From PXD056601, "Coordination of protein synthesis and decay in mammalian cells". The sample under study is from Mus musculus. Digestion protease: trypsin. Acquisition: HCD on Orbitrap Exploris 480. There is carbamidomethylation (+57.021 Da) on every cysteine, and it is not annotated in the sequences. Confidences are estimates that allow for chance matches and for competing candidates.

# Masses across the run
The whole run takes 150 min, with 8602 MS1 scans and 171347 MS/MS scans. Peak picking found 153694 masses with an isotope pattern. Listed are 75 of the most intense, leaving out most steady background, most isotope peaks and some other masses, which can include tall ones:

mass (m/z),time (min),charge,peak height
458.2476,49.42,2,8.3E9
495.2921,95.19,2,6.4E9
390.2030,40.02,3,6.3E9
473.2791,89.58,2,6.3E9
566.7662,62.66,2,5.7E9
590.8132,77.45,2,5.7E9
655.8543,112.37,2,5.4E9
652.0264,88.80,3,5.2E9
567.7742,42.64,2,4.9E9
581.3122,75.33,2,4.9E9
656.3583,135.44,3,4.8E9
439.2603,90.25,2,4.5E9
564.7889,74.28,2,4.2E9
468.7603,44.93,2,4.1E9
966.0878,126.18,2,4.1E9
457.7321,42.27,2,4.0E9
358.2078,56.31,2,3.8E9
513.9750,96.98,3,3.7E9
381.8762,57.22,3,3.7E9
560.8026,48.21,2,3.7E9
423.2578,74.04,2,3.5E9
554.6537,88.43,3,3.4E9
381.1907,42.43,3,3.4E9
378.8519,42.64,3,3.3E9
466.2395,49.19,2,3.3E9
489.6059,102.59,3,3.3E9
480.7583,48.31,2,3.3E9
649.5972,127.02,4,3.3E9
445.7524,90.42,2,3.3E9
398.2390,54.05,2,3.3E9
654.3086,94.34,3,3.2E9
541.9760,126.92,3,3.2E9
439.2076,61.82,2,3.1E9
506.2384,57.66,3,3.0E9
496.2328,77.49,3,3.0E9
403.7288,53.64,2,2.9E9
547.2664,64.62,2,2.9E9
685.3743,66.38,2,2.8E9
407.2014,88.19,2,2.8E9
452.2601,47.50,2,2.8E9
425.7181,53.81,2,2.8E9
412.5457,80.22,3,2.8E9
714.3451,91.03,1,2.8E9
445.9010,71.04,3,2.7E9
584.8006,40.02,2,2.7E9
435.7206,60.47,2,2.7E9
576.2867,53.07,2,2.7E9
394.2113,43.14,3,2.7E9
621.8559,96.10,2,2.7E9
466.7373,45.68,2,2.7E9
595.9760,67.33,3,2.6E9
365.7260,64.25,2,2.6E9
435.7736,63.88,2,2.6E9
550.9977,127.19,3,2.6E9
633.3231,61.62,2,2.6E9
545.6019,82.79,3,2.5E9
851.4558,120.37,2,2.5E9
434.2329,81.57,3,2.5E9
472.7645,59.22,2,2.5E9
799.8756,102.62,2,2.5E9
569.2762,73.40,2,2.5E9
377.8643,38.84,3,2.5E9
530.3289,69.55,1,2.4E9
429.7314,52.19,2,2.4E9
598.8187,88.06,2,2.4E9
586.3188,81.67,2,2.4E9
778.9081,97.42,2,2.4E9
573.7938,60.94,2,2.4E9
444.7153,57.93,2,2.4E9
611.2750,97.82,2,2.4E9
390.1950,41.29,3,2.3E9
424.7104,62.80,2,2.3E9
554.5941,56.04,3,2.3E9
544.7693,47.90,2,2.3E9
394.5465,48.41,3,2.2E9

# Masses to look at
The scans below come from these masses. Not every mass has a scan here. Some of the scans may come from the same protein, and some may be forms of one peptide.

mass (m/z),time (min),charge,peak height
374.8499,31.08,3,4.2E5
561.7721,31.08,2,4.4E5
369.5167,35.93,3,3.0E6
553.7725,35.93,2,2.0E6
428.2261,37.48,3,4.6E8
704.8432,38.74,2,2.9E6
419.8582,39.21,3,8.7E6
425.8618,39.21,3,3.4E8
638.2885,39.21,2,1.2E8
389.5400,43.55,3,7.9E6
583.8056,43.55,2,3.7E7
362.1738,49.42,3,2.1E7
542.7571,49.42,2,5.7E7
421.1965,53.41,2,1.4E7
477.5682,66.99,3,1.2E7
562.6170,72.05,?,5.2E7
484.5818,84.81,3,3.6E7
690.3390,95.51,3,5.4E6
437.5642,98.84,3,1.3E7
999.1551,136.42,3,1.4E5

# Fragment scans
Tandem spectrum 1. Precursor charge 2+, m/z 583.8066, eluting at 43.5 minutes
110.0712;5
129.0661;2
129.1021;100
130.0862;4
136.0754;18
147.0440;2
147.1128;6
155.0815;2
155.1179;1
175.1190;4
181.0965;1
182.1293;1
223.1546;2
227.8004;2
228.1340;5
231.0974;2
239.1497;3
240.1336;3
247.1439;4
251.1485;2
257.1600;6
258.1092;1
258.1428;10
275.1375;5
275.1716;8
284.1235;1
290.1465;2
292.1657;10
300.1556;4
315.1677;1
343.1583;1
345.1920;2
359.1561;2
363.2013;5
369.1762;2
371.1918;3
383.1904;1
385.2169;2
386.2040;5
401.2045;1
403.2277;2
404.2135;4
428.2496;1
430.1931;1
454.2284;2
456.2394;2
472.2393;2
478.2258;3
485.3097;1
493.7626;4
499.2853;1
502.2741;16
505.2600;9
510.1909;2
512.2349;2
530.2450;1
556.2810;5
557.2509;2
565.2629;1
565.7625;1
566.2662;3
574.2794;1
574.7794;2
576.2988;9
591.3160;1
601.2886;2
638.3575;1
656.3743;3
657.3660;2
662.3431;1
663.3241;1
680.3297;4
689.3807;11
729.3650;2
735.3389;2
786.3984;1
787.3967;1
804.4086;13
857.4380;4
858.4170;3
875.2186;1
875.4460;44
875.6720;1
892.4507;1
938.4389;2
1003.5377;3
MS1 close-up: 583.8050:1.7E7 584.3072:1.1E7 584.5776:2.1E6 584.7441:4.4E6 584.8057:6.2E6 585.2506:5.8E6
Peptide call: YKADLATEQK
Certainty: 0.99
From: Bystin (Bysl, O54825)
Matched peaks:
| m/z | ion |
|---|---|
| 129.1021 | y1-H2O |
| 130.0862 | y1-NH3 |
| 136.0754 | immonium Y |
| 147.1128 | y1 |
| 231.0974 | internal TE |
| 257.1600 | y2-H2O |
| 258.1092 | internal EQ |
| 258.1428 | y2-NH3 |
| 275.1375 | b2-NH3 |
| 275.1716 | y2 |
| 292.1657 | b2 |
| 300.1556 | internal ADL |
| 315.1677 | internal KAD |
| 345.1920 | y6^2 |
| 359.1561 | internal TEQ |
| 363.2013 | b3 |
| 371.1918 | internal ADLA |
| 386.2040 | y3-H2O |
| 401.2045 | internal DLAT |
| 404.2135 | y3 |
| 428.2496 | internal KADL |
| 430.1931 | internal ATEQ |
| 478.2258 | b4 |
| 493.7626 | y9-NH3^2 |
| 502.2741 | y9^2 |
| 505.2600 | y4 |
| 574.2794 | b5-NH3 |
| 576.2988 | y5 |
| 591.3160 | b5 |
| 662.3431 | b6 |
| 689.3807 | y6 |
| 786.3984 | y7-H2O |
| 804.4086 | y7 |
| 857.4380 | y8-H2O |
| 858.4170 | y8-NH3 |
| 875.4460 | y8 |
| 892.4507 | b8 |
| 1003.5377 | y9 |

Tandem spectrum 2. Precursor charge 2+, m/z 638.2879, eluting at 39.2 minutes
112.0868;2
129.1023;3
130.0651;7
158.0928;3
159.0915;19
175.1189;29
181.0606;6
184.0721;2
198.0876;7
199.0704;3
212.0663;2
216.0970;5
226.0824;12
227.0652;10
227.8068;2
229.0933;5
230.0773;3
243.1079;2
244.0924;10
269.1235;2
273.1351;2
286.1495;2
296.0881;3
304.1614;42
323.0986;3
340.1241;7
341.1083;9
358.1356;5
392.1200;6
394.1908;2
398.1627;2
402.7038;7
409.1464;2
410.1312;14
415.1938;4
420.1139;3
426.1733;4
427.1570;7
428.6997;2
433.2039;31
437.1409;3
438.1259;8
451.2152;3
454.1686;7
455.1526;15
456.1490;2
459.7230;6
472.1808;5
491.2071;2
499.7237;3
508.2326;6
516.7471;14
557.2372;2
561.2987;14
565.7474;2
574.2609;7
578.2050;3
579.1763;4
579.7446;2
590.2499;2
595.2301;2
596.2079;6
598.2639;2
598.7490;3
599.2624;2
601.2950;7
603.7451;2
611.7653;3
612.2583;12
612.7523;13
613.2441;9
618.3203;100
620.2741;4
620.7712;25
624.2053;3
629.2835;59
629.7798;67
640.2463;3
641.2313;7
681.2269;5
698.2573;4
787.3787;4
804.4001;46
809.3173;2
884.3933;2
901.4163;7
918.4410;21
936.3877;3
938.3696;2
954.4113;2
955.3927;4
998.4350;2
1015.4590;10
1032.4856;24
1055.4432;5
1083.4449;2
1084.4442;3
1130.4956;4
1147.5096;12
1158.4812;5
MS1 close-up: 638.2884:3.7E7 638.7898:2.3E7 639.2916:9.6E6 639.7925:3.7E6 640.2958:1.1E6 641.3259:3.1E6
Peptide call: QDNNWGKEER
Certainty: 0.99
From: Galectin-3 (Lgals3, P16110)
Matched peaks:
| m/z | ion |
|---|---|
| 112.0868 | immonium R-NH3 |
| 158.0928 | y1-NH3 |
| 159.0915 | immonium W |
| 175.1189 | y1 |
| 216.0970 | a2 |
| 226.0824 | b2-H2O |
| 227.0652 | b2-NH3 |
| 229.0933 | internal NN |
| 230.0773 | internal DN |
| 244.0924 | b2 |
| 286.1495 | y2-H2O |
| 304.1614 | y2 |
| 340.1241 | b3-H2O |
| 341.1083 | b3-NH3 |
| 358.1356 | b3 |
| 394.1908 | y6-NH3^2 |
| 402.7038 | y6^2 |
| 415.1938 | y3-H2O |
| 433.2039 | y3 |
| 451.2152 | y7-NH3^2 |
| 454.1686 | b4-H2O |
| 455.1526 | b4-NH3 |
| 459.7230 | y7^2 |
| 472.1808 | b4 |
| 508.2326 | y8-NH3^2 |
| 516.7471 | y8^2 |
| 561.2987 | y4 |
| 565.7474 | y9-NH3^2 |
| 574.2609 | y9^2 |
| 601.2950 | y5-NH3 |
| 618.3203 | y5 |
| 629.2835 | parent-H2O^2 |
| 629.7798 | parent-NH3^2 |
| 640.2463 | b5-H2O |
| 641.2313 | b5-NH3 |
| 698.2573 | b6-NH3 |
| 787.3787 | y6-NH3 |
| 804.4001 | y6 |
| 901.4163 | y7-NH3 |
| 918.4410 | y7 |
| 954.4113 | b8-H2O |
| 955.3927 | b8-NH3 |
| 1015.4590 | y8-NH3 |
| 1032.4856 | y8 |
| 1083.4449 | b9-H2O |
| 1084.4442 | b9-H2O+i |
| 1130.4956 | y9-NH3 |
| 1147.5096 | y9 |

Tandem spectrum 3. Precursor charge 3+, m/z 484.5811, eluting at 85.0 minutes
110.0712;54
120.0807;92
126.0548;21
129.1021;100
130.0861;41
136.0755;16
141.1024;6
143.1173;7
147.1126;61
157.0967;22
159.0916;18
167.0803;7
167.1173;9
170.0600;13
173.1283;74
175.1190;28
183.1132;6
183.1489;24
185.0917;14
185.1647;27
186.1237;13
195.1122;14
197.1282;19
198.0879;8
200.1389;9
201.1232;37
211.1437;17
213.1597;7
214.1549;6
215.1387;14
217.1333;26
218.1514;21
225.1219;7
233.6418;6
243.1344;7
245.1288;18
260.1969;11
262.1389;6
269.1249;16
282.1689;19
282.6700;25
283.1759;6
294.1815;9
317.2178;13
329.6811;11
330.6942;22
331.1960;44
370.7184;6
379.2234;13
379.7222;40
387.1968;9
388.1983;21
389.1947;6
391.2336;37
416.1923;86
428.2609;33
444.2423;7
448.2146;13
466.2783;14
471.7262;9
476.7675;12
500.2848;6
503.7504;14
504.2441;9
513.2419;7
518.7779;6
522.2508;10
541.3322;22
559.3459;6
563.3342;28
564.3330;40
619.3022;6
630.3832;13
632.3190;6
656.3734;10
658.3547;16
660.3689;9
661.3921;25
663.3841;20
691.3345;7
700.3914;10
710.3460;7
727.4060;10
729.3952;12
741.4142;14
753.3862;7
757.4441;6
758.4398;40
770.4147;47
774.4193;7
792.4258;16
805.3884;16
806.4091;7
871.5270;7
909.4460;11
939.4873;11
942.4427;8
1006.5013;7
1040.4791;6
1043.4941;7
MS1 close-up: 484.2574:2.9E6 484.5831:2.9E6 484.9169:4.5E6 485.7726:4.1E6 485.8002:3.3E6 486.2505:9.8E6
Peptide call: QS(-h2o)AFPFESGKPFK
Certainty: 0.80
From: Galectin-3 (Lgals3, P16110), if the peptide is right
Matched peaks:
| m/z | ion |
|---|---|
| 120.0807 | immonium F |
| 129.1021 | y1-H2O |
| 130.0861 | y1-NH3 |
| 147.1126 | y1 |
| 198.0879 | b2 |
| 269.1249 | b3 |
| 283.1759 | internal GKP |
| 294.1815 | y2 |
| 388.1983 | y7-NH3^2 |
| 391.2336 | y3 |
| 416.1923 | b4 |
| 513.2419 | b5 |
| 518.7779 | y9^2 |
| 522.2508 | b10-H2O^2 |
| 663.3841 | y6 |
| 774.4193 | y7-H2O |
| 792.4258 | y7 |
| 939.4873 | y8 |
| 1043.4941 | b10-H2O |

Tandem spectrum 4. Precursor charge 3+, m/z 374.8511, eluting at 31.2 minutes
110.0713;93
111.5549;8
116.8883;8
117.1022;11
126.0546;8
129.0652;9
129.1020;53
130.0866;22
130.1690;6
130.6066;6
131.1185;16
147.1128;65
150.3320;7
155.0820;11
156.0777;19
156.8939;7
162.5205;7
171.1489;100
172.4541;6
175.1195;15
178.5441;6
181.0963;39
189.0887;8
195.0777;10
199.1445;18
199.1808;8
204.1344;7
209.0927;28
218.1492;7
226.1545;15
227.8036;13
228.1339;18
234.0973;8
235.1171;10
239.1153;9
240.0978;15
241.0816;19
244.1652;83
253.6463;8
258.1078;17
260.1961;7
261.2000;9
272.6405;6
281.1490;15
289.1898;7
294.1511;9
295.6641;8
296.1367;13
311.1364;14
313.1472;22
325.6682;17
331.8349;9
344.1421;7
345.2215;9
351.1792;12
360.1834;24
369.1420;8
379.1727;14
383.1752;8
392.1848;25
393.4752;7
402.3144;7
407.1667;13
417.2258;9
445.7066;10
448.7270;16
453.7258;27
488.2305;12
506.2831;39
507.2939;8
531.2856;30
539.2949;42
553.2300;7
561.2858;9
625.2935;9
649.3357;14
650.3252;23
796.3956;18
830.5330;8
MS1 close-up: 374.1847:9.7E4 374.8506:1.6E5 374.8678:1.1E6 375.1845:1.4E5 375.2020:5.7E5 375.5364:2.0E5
Peptide call: EPLGTHGHM(ox)K
Certainty: 0.95
From: Pre-rRNA-processing protein TSR1 homolog (Tsr1, Q5SWD9)
Matched peaks:
| m/z | ion |
|---|---|
| 110.0713 | immonium H |
| 129.1020 | y1-H2O |
| 130.0866 | y1-NH3 |
| 147.1128 | y1 |
| 209.0927 | b2-H2O |
| 281.1490 | y5-CH4SO^2 |
| 294.1511 | y2 |
| 296.1367 | internal GTH |
| 313.1472 | y5^2 |
| 360.1834 | y7-CH4SO^2 |
| 383.1752 | y7-H2O^2 |
| 392.1848 | y7^2 |
| 448.7270 | y8^2 |
| 488.2305 | y4 |
| 625.2935 | y5 |

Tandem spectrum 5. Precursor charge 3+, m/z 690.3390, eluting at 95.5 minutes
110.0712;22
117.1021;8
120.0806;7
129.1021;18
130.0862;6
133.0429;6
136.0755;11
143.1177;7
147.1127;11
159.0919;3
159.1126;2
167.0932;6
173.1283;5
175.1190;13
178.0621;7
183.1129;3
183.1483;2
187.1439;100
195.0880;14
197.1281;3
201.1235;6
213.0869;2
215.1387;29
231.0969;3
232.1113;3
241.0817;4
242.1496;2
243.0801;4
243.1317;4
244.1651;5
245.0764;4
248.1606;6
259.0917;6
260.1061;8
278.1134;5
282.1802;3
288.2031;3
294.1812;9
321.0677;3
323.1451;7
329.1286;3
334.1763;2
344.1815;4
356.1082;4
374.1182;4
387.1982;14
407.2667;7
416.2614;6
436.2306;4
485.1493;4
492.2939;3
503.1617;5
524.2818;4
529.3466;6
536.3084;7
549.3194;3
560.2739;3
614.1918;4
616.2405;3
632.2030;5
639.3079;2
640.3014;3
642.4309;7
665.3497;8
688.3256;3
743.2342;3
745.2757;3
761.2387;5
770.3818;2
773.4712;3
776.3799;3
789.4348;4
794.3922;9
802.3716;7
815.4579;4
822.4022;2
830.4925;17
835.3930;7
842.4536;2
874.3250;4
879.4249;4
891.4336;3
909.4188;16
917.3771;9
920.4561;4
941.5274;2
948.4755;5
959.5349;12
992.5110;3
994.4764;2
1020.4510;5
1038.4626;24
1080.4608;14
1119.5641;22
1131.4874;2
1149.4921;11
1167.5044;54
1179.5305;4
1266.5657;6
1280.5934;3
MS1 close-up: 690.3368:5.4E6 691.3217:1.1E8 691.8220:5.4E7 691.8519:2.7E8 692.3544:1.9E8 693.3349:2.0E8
Peptide call: NGMHSLIATGHLFSVDPDR as its M+2 isotope
Certainty: 0.35
Lower-ranked matches: EEEDEELDLNKALQHAGK as its M+1 isotope (0.20); N(deam)GMHSLIATGHLFSVDPDR as its M+1 isotope (0.15)
From: Pre-rRNA-processing protein TSR1 homolog (Tsr1, Q5SWD9), if the peptide is right
Matched peaks, taking the likeliest candidate:
| m/z | ion |
|---|---|
| 110.0712 | immonium H |
| 120.0806 | immonium F |
| 175.1190 | y1 |
| 387.1982 | y3 |
| 560.2739 | b11^2 |
| 688.3256 | y6 |
| 835.3930 | y7 |
| 948.4755 | y8 |

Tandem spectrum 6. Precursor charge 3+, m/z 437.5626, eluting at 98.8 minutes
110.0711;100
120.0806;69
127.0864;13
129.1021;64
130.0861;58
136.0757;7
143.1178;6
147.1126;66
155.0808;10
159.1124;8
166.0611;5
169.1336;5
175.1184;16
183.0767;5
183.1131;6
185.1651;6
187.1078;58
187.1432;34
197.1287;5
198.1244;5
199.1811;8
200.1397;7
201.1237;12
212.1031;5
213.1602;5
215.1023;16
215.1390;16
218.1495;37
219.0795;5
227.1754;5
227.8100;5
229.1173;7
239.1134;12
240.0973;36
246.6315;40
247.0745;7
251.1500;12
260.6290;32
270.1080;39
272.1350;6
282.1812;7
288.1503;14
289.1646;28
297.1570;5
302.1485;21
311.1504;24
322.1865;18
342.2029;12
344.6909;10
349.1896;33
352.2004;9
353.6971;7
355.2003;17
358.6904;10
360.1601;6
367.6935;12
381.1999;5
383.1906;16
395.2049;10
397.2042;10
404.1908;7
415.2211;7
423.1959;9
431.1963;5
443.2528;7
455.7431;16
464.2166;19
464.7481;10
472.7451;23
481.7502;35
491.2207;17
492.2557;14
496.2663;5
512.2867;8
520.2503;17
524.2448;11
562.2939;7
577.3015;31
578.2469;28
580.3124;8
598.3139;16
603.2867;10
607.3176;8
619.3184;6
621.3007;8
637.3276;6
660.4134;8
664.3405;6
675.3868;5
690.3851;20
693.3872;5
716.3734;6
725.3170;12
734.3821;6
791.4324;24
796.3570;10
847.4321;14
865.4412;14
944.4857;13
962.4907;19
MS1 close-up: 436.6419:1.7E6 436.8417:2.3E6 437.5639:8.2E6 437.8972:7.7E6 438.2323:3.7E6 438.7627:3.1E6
Peptide call: PGDLHTLLDMAK
Certainty: 0.99
From: Pre-rRNA-processing protein TSR1 homolog (Tsr1, Q5SWD9)
Matched peaks:
| m/z | ion |
|---|---|
| 110.0711 | immonium H |
| 127.0864 | a2 |
| 129.1021 | y1-H2O |
| 130.0861 | y1-NH3 |
| 147.1126 | y1 |
| 155.0808 | b2 |
| 187.1432 | internal TL-CO |
| 197.1287 | internal TL-H2O |
| 199.1811 | internal LL-CO |
| 200.1397 | y2-H2O |
| 201.1237 | y2-NH3 |
| 215.1390 | internal TL |
| 218.1495 | y2 |
| 219.0795 | internal DM-CO |
| 227.1754 | internal LL |
| 229.1173 | internal DL |
| 239.1134 | internal HT |
| 247.0745 | internal DM |
| 251.1500 | internal LH |
| 260.6290 | b5^2 |
| 270.1080 | b3 |
| 302.1485 | b6-H2O^2 |
| 311.1504 | b6^2 |
| 342.2029 | internal LLD |
| 349.1896 | y3 |
| 352.2004 | internal LHT |
| 358.6904 | b7-H2O^2 |
| 360.1601 | internal LDM |
| 367.6935 | b7^2 |
| 383.1906 | b4 |
| 423.1959 | internal GDLH |
| 431.1963 | internal LDMA |
| 443.2528 | internal TLLD |
| 455.7431 | y8-H2O^2 |
| 464.2166 | y4 |
| 464.7481 | y8^2 |
| 472.7451 | b9-H2O^2 |
| 481.7502 | b9^2 |
| 492.2557 | a5 |
| 512.2867 | y9-H2O^2 |
| 520.2503 | b5 |
| 577.3015 | y5 |
| 598.3139 | y11-H2O^2 |
| 603.2867 | b6-H2O |
| 607.3176 | y11^2 |
| 621.3007 | b6 |
| 690.3851 | y6 |
| 716.3734 | b7-H2O |
| 734.3821 | b7 |
| 791.4324 | y7 |
| 944.4857 | b9-H2O |
| 962.4907 | b9 |

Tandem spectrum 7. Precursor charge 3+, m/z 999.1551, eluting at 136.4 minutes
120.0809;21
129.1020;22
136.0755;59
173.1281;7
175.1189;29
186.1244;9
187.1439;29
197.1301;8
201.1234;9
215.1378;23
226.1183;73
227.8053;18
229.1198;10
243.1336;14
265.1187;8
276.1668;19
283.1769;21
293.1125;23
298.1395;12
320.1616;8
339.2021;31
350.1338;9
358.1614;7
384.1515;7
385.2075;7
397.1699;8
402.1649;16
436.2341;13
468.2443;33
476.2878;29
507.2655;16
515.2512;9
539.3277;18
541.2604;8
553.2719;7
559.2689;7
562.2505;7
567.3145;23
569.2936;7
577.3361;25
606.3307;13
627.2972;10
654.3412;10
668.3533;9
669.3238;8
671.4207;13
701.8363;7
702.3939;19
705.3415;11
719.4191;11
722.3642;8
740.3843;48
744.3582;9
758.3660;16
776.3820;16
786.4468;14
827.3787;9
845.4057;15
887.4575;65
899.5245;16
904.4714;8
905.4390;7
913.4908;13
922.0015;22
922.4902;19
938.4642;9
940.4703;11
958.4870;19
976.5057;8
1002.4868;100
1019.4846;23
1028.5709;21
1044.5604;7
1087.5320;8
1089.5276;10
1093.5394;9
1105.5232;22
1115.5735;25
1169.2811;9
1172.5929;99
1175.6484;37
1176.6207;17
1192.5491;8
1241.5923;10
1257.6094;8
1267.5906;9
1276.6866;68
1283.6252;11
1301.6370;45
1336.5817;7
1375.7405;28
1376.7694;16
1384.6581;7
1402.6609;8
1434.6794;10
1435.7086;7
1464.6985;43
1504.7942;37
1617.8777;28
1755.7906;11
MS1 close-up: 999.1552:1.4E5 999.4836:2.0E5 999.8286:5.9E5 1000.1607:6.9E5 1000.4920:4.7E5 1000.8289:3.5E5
Peptide call: TLSSSTQASLEIDSLFEAIDFYTSITR
Certainty: 0.90
From: a variant or close relative of Heat shock 70 kDa protein 1A (Hspa1a, Q61696)
Matched peaks:
| m/z | ion |
|---|---|
| 120.0809 | immonium F |
| 136.0755 | immonium Y |
| 175.1189 | y1 |
| 186.1244 | y3-H2O^2 |
| 187.1439 | a2 |
| 197.1301 | b2-H2O |
| 215.1378 | b2 |
| 276.1668 | y2 |
| 358.1614 | internal EID |
| 476.2878 | y4 |
| 559.2689 | b6-H2O |
| 577.3361 | y5 |
| 705.3415 | b7 |
| 740.3843 | y6 |
| 758.3660 | b8-H2O |
| 776.3820 | b8 |
| 845.4057 | b9-H2O |
| 887.4575 | y7 |
| 958.4870 | b10-H2O |
| 976.5057 | b10 |
| 1002.4868 | y8 |
| 1087.5320 | b11-H2O |
| 1105.5232 | b11 |
| 1115.5735 | y9 |
| 1402.6609 | b14-H2O |
Likely co-fragmented peptide: GVPQIEVTFEIDVNGILR (2+), giving y6 671.4207, y7 786.4468, y9 1028.5709, y10 1175.6484, y11 1276.6866, y13 1504.7942, y14 1617.8777

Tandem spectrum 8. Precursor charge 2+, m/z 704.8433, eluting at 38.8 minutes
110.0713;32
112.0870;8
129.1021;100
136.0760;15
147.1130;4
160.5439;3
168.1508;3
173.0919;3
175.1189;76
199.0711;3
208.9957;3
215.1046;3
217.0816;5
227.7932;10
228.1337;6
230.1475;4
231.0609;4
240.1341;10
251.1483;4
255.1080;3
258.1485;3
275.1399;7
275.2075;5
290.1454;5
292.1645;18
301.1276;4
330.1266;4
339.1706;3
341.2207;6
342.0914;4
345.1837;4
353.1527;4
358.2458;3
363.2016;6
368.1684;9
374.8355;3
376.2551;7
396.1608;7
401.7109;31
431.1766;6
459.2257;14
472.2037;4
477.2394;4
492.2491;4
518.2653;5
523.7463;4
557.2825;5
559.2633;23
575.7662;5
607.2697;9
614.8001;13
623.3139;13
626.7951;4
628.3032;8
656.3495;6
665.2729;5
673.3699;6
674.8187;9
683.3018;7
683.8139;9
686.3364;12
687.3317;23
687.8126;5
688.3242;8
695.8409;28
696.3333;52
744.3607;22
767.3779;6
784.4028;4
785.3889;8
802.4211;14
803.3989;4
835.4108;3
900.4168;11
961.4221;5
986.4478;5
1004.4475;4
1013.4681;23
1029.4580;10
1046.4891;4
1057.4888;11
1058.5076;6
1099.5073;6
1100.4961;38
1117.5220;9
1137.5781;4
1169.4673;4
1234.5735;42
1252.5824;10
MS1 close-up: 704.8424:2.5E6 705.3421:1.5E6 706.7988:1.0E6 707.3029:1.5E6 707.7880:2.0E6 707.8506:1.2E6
Peptide call: YKAEDEVQRDR
Certainty: 0.99
From: Heat shock 70 kDa protein 1A (Hspa1a, Q61696) (or a close relative)
Matched peaks:
| m/z | ion |
|---|---|
| 112.0870 | immonium R-NH3 |
| 136.0760 | immonium Y |
| 175.1189 | y1 |
| 228.1337 | internal VQ |
| 275.1399 | b2-NH3 |
| 290.1454 | y2 |
| 292.1645 | b2 |
| 363.2016 | b3 |
| 401.7109 | y6^2 |
| 459.2257 | y7^2 |
| 472.2037 | internal DEVQ |
| 492.2491 | b4 |
| 523.7463 | y8^2 |
| 557.2825 | y4-NH3 |
| 559.2633 | y9^2 |
| 607.2697 | b5 |
| 614.8001 | y10-NH3^2 |
| 623.3139 | y10^2 |
| 656.3495 | y5-NH3 |
| 673.3699 | y5 |
| 695.8409 | parent-H2O^2 |
| 696.3333 | parent-NH3^2 |
| 784.4028 | y6-H2O |
| 785.3889 | y6-NH3 |
| 802.4211 | y6 |
| 900.4168 | y7-NH3 |
| 1029.4580 | y8-NH3 |
| 1046.4891 | y8 |
| 1099.5073 | y9-H2O |
| 1100.4961 | y9-NH3 |
| 1117.5220 | y9 |
| 1234.5735 | b10 |

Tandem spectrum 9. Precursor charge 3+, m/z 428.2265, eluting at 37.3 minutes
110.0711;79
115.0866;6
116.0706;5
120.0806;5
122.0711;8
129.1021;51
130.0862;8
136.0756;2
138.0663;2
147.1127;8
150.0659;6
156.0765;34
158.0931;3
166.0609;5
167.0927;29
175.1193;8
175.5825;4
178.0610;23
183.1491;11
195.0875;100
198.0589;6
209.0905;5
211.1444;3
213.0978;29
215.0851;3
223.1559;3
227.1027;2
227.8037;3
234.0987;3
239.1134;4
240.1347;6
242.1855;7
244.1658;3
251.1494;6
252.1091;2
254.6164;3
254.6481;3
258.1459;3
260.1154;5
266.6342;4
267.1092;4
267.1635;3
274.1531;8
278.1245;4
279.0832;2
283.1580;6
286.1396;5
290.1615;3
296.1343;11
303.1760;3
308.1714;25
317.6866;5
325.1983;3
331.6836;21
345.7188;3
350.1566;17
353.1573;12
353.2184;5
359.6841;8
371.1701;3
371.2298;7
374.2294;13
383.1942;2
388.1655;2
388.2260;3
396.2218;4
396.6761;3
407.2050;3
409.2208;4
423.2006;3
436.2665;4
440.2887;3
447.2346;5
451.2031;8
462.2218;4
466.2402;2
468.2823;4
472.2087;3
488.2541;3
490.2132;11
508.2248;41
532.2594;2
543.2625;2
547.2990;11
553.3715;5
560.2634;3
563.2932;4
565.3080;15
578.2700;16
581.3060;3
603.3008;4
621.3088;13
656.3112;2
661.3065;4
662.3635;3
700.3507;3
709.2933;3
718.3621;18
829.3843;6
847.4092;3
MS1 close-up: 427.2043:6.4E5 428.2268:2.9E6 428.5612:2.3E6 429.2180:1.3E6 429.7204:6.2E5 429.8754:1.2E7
Peptide call: GHIKEPLGTHGH
Certainty: 0.99
From: Pre-rRNA-processing protein TSR1 homolog (Tsr1, Q5SWD9)
Matched peaks:
| m/z | ion |
|---|---|
| 110.0711 | immonium H |
| 138.0663 | y1-H2O |
| 156.0765 | y1 |
| 167.0927 | a2 |
| 175.5825 | y3^2 |
| 183.1491 | internal PL-CO |
| 195.0875 | b2 |
| 209.0905 | internal EP-H2O |
| 211.1444 | internal PL |
| 213.0978 | y2 |
| 223.1559 | internal HI-CO |
| 227.1027 | internal EP |
| 239.1134 | internal TH |
| 240.1347 | internal KE-H2O |
| 242.1855 | internal IK |
| 251.1494 | internal HI |
| 254.6164 | y5^2 |
| 258.1459 | internal KE |
| 274.1531 | b5-H2O^2 |
| 278.1245 | internal GTH-H2O |
| 283.1580 | b5^2 |
| 290.1615 | b3-H2O |
| 296.1343 | internal GTH |
| 308.1714 | b3 |
| 331.6836 | b6^2 |
| 350.1566 | y3 |
| 353.1573 | internal GTHG |
| 353.2184 | internal IKE-H2O |
| 359.6841 | y7^2 |
| 371.2298 | internal IKE |
| 388.2260 | b7^2 |
| 409.2208 | y11^3 |
| 436.2665 | b4 |
| 451.2031 | y4 |
| 468.2823 | internal IKEP |
| 488.2541 | y9^2 |
| 490.2132 | y5-H2O |
| 508.2248 | y5 |
| 547.2990 | b5-H2O |
| 563.2932 | internal PLGTHG |
| 565.3080 | b5 |
| 603.3008 | y6-H2O |
| 621.3088 | y6 |
| 662.3635 | b6 |
| 700.3507 | y7-H2O |
| 718.3621 | y7 |
| 847.4092 | y8 |

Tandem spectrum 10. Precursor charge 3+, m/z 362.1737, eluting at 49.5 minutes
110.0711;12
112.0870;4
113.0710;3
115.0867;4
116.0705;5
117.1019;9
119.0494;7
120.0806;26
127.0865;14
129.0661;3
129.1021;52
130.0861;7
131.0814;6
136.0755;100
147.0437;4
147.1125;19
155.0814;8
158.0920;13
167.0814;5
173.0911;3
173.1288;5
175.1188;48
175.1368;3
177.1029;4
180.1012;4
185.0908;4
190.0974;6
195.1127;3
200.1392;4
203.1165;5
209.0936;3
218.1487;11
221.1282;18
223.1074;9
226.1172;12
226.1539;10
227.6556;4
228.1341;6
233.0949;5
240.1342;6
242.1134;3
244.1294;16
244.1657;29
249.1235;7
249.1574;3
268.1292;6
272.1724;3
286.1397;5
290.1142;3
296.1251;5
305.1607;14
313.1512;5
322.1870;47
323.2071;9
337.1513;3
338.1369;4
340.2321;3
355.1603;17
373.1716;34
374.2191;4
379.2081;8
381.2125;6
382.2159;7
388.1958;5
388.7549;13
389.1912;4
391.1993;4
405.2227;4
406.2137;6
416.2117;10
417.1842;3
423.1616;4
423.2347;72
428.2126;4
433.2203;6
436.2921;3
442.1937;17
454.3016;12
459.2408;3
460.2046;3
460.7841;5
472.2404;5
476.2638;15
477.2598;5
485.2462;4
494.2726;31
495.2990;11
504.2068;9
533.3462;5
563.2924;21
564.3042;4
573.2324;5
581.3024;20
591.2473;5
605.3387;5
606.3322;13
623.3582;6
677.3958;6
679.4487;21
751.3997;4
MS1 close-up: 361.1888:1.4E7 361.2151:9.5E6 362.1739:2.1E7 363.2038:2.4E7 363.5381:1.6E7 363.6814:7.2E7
Peptide call: DKEMSATFR
Certainty: 0.99
From: Lysophosphatidic acid receptor 1 (Lpar1, P61793)
Matched peaks:
| m/z | ion |
|---|---|
| 112.0870 | immonium R-NH3 |
| 120.0806 | immonium F |
| 158.0920 | y1-NH3 |
| 175.1188 | y1 |
| 203.1165 | y3-H2O^2 |
| 226.1172 | b2-H2O |
| 244.1294 | b2 |
| 290.1142 | internal MSA |
| 296.1251 | b5^2 |
| 305.1607 | y2-NH3 |
| 322.1870 | y2 |
| 355.1603 | b3-H2O |
| 373.1716 | b3 |
| 405.2227 | y3-H2O |
| 423.2347 | y3 |
| 476.2638 | y4-H2O |
| 485.2462 | y8^2 |
| 494.2726 | y4 |
| 504.2068 | b4 |
| 563.2924 | y5-H2O |
| 573.2324 | b5-H2O |
| 581.3024 | y5 |
| 591.2473 | b5 |

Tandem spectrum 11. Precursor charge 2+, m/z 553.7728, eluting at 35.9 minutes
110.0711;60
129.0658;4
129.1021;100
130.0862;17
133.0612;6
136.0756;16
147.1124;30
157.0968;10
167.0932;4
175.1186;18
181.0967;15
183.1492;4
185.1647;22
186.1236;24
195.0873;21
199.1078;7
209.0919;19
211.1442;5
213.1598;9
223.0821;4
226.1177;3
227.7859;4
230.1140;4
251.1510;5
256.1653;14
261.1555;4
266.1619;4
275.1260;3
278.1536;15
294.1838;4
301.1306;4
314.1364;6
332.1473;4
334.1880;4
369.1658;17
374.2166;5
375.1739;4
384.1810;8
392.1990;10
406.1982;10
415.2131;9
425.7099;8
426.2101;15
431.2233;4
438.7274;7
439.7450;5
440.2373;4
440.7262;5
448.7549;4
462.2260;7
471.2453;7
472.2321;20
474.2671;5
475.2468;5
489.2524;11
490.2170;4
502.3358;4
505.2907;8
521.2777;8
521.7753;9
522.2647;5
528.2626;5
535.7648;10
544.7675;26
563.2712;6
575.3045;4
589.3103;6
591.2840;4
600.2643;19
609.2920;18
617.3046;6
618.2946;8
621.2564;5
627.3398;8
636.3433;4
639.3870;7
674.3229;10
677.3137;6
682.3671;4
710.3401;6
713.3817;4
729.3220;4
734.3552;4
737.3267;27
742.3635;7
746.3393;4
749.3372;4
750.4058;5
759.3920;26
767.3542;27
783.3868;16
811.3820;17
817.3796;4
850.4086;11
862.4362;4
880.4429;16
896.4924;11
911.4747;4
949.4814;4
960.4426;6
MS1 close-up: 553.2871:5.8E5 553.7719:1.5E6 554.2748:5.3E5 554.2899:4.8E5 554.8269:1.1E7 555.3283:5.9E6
Against scan 4, the neutral mass is about 16.00 Da lighter. The peaks in common include that scan's y1. Shifted by that mass, divided by the ion's charge: scan 4's y2 to 278.1536, y4 to 472.2321, y5 to 609.2920, y7^2 to 384.1810, y8^2 to 440.7262.
Peptide call: EPLGTHGHMK
Certainty: 0.99
From: Pre-rRNA-processing protein TSR1 homolog (Tsr1, Q5SWD9)
Matched peaks:
| m/z | ion |
|---|---|
| 110.0711 | immonium H |
| 129.1021 | y1-H2O |
| 130.0862 | y1-NH3 |
| 147.1124 | y1 |
| 199.1078 | a2 |
| 209.0919 | b2-H2O |
| 278.1536 | y2 |
| 332.1473 | internal HGH |
| 375.1739 | y7-H2O^2 |
| 384.1810 | y7^2 |
| 406.1982 | b8-H2O^2 |
| 415.2131 | y3 |
| 440.7262 | y8^2 |
| 472.2321 | y4 |
| 489.2524 | y9^2 |
| 544.7675 | parent-H2O^2 |
| 609.2920 | y5 |
| 617.3046 | b6-H2O |
| 674.3229 | b7-H2O |
| 710.3401 | y6 |
| 767.3542 | y7 |
| 811.3820 | b8-H2O |
| 862.4362 | y8-H2O |
| 880.4429 | y8 |
| 960.4426 | b9 |

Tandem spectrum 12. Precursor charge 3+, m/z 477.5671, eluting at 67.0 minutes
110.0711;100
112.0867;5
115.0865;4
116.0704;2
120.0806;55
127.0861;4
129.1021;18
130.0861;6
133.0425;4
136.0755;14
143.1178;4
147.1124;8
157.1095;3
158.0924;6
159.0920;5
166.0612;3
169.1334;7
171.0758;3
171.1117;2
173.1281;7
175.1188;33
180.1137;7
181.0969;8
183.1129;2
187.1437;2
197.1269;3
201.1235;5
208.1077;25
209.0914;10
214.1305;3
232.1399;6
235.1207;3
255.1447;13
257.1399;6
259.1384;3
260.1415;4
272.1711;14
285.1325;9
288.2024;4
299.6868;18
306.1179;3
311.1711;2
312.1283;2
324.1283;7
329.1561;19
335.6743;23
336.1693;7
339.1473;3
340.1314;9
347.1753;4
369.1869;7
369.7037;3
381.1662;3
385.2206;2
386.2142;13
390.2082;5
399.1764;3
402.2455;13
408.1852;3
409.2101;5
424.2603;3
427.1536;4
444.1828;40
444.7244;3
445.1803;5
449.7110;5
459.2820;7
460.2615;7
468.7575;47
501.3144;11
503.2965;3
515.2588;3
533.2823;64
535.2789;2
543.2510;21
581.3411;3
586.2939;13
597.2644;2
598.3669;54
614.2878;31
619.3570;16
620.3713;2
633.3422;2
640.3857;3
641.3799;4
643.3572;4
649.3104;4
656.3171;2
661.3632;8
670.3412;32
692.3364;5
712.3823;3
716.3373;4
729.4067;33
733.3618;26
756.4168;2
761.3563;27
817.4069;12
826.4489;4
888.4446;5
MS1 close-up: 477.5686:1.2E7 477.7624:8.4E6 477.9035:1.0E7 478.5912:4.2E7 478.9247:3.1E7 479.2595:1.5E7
Peptide call: RGN(deam)DVAFHFNPR
Certainty: 0.98
From: Galectin-3 (Lgals3, P16110)
Matched peaks:
| m/z | ion |
|---|---|
| 110.0711 | immonium H |
| 112.0867 | immonium R-NH3 |
| 120.0806 | immonium F |
| 143.1178 | internal VA-CO |
| 157.1095 | y1-H2O |
| 158.0924 | y1-NH3 |
| 171.1117 | internal VA |
| 175.1188 | y1 |
| 214.1305 | b2 |
| 255.1447 | y2-NH3 |
| 257.1399 | internal FH-CO |
| 272.1711 | y2 |
| 285.1325 | internal FH |
| 312.1283 | b3-NH3 |
| 329.1561 | b3 |
| 335.6743 | y5^2 |
| 369.1869 | y3-NH3 |
| 386.2142 | y3 |
| 399.1764 | internal HFN |
| 409.2101 | y6^2 |
| 427.1536 | b4-NH3 |
| 444.1828 | b4 |
| 444.7244 | y7^2 |
| 449.7110 | b8^2 |
| 515.2588 | a5 |
| 533.2823 | y4 |
| 543.2510 | b5 |
| 586.2939 | a6 |
| 597.2644 | b6-NH3 |
| 614.2878 | b6 |
| 670.3412 | y5 |
| 733.3618 | a7 |
| 761.3563 | b7 |
| 817.4069 | y6 |
| 888.4446 | y7 |

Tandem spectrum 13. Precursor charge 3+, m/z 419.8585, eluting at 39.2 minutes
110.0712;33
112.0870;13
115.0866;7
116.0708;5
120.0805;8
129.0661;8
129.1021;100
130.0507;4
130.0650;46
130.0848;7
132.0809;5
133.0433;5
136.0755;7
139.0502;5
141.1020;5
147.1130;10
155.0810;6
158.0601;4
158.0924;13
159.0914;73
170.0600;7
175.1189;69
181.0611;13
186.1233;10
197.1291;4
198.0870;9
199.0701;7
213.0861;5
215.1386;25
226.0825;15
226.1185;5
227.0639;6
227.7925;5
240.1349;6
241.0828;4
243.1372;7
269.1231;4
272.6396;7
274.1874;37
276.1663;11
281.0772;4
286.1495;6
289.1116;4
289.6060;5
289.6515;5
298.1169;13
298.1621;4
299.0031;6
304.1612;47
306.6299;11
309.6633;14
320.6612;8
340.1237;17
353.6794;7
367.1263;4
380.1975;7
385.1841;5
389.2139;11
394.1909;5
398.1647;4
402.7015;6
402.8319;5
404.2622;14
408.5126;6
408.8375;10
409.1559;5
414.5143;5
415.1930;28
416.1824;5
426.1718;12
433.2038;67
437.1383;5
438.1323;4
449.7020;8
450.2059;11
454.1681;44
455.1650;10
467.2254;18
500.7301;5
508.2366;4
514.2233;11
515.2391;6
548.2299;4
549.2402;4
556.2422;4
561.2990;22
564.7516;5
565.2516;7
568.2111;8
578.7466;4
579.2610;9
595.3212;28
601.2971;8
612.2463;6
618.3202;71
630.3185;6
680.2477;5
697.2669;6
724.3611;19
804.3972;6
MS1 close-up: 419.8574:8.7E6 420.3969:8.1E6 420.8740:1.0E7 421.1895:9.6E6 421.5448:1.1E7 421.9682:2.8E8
Against scan 2, this peptide measures about 18.01 Da lighter. Shared peaks include scan 2's y1, y2, y3, y4, y5, y6 and y6^2. Moved by the same mass, divided by the ion's charge: scan 2's b2 to 226.0825, b3 to 340.1237, b4 to 454.1681, y9^2 to 565.2516.
Peptide call: QD(-h2o)NNWGKEER
Certainty: 0.80
From: Galectin-3 (Lgals3, P16110), if the peptide is right
Matched peaks:
| m/z | ion |
|---|---|
| 112.0870 | immonium R-NH3 |
| 158.0924 | y1-NH3 |
| 159.0914 | immonium W |
| 175.1189 | y1 |
| 186.1233 | internal GK |
| 198.0870 | a2 |
| 226.0825 | b2 |
| 272.6396 | y4-NH3^2 |
| 286.1495 | y2-H2O |
| 304.1612 | y2 |
| 309.6633 | y5^2 |
| 340.1237 | b3 |
| 394.1909 | y6-NH3^2 |
| 402.7015 | y6^2 |
| 415.1930 | y3-H2O |
| 426.1718 | a4 |
| 433.2038 | y3 |
| 437.1383 | b4-NH3 |
| 454.1681 | b4 |
| 508.2366 | y8-NH3^2 |
| 561.2990 | y4 |
| 565.2516 | y9^2 |
| 601.2971 | y5-NH3 |
| 618.3202 | y5 |
| 680.2477 | b6-NH3 |
| 697.2669 | b6 |
| 804.3972 | y6 |

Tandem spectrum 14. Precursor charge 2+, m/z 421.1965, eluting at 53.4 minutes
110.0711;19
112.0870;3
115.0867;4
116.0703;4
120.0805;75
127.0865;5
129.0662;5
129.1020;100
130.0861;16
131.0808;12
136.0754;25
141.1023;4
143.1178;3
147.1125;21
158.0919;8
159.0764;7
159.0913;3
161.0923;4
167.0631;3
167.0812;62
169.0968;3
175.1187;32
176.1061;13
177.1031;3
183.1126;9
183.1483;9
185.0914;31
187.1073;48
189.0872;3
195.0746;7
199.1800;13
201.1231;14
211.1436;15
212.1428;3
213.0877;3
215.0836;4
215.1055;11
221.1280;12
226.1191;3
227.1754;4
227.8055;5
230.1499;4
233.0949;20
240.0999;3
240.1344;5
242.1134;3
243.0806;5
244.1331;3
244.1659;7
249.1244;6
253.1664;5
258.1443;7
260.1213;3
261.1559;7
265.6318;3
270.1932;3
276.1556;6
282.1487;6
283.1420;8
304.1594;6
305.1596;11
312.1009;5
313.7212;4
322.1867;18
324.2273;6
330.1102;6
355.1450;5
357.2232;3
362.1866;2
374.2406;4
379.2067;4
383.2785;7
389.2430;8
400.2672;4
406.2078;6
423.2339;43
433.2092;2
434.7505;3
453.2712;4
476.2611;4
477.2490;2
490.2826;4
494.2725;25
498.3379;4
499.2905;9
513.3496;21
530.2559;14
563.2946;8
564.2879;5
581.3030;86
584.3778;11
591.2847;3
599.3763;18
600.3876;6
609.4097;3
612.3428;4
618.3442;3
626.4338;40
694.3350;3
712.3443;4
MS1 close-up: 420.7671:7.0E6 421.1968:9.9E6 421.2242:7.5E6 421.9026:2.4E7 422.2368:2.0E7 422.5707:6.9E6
Compared with scan 10, the neutral mass is about 243.12 Da lighter. Shared peaks include scan 10's y1, y2, y3, y4 and y5.
Peptide call: EMSATFR
Certainty: 0.99
From: Lysophosphatidic acid receptor 1 (Lpar1, P61793)
Matched peaks:
| m/z | ion |
|---|---|
| 112.0870 | immonium R-NH3 |
| 120.0805 | immonium F |
| 158.0919 | y1-NH3 |
| 175.1187 | y1 |
| 233.0949 | a2 |
| 242.1134 | internal SAT-H2O |
| 243.0806 | b2-H2O |
| 260.1213 | internal SAT |
| 282.1487 | y5-H2O^2 |
| 305.1596 | y2-NH3 |
| 322.1867 | y2 |
| 330.1102 | b3-H2O |
| 406.2078 | y3-NH3 |
| 423.2339 | y3 |
| 476.2611 | y4-H2O |
| 477.2490 | y4-NH3 |
| 494.2725 | y4 |
| 563.2946 | y5-H2O |
| 581.3030 | y5 |
| 694.3350 | y6-H2O |
| 712.3443 | y6 |

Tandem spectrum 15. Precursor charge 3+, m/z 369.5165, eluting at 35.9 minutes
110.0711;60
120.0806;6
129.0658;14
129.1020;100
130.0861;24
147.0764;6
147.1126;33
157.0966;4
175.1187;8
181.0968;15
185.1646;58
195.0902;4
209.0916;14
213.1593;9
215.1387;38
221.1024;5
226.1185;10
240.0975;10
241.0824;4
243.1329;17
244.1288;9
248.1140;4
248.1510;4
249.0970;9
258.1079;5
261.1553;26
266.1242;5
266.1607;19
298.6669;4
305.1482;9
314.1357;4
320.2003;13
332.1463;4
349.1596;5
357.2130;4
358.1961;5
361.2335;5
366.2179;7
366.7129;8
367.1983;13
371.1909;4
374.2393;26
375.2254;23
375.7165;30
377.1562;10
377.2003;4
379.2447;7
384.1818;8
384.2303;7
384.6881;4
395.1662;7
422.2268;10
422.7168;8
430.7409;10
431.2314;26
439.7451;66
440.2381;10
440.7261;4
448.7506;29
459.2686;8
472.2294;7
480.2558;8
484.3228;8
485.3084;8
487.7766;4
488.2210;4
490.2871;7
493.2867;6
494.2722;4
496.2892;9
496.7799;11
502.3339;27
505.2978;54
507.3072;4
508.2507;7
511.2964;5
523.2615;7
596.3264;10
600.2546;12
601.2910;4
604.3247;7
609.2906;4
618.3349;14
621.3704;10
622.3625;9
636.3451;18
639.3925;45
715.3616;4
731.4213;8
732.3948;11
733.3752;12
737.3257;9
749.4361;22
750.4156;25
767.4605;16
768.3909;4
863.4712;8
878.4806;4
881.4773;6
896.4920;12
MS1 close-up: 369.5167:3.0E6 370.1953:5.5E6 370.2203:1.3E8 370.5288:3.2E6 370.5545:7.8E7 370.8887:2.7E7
The same neutral mass as scan 11, in a different charge state and at about the same time. The peaks in common include scan 11's y1, y4, y5, y7^2 and y8^2.
Peptide call: EPLGTHGHMK
Certainty: 0.90
From: Pre-rRNA-processing protein TSR1 homolog (Tsr1, Q5SWD9)
Matched peaks:
| m/z | ion |
|---|---|
| 110.0711 | immonium H |
| 129.1020 | y1-H2O |
| 130.0861 | y1-NH3 |
| 147.1126 | y1 |
| 209.0916 | b2-H2O |
| 305.1482 | y5^2 |
| 384.1818 | y7^2 |
| 440.7261 | y8^2 |
| 472.2294 | y4 |
| 609.2906 | y5 |
Likely co-fragmented peptide: VLEQHKLNK (3+), giving b2 213.1593, y2 261.1553, y3 374.2393, y4 502.3339, y5 639.3925, y7 896.4920

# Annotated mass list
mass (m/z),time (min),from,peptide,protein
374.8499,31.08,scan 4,EPLGTHGHM(ox)K,Tsr1
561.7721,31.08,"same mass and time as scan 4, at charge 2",EPLGTHGHM(ox)K,Tsr1
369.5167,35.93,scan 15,EPLGTHGHMK,Tsr1
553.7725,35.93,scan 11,EPLGTHGHMK,Tsr1
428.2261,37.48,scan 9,GHIKEPLGTHGH,Tsr1
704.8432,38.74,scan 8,YKAEDEVQRDR,Hspa1a (or a close relative)
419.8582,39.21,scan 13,QD(-h2o)NNWGKEER (uncertain),"Lgals3, if the peptide is right"
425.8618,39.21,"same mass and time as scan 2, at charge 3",QDNNWGKEER,Lgals3
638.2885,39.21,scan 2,QDNNWGKEER,Lgals3
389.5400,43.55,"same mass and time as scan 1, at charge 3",YKADLATEQK,Bysl
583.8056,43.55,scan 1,YKADLATEQK,Bysl
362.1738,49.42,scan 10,DKEMSATFR,Lpar1
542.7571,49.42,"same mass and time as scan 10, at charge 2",DKEMSATFR,Lpar1
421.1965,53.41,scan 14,EMSATFR,Lpar1
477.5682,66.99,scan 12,RGN(deam)DVAFHFNPR,Lgals3
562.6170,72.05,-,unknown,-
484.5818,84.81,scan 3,QS(-h2o)AFPFESGKPFK (uncertain),"Lgals3, if the peptide is right"
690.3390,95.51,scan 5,NGMHSLIATGHLFSVDPDR as its M+2 isotope (only a guess),"Tsr1, if the peptide is right"
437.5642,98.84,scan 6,PGDLHTLLDMAK,Tsr1
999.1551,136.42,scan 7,TLSSSTQASLEIDSLFEAIDFYTSITR,a variant or close relative of Hspa1a

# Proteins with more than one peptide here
- Scans 2 and 12: 2 peptides of Galectin-3 (Lgals3, P16110). These scans cover residues 165-176 and 191-200 of its 264 residues. Scans 3 and 13 may belong here too.
- Scans 4, 6, 9, 11 and 15: 3 peptides of Pre-rRNA-processing protein TSR1 homolog (Tsr1, Q5SWD9). These scans cover residues 140-151 and 738-751 of its 803 residues. Scan 5 may belong here too.
- Scans 7 and 8: 2 peptides of Heat shock 70 kDa protein 1A (Hspa1a, Q61696) or of its close relatives.
- Scans 10 and 14: 2 peptides of Lysophosphatidic acid receptor 1 (Lpar1, P61793). These scans cover residues 315-323 of its 364 residues.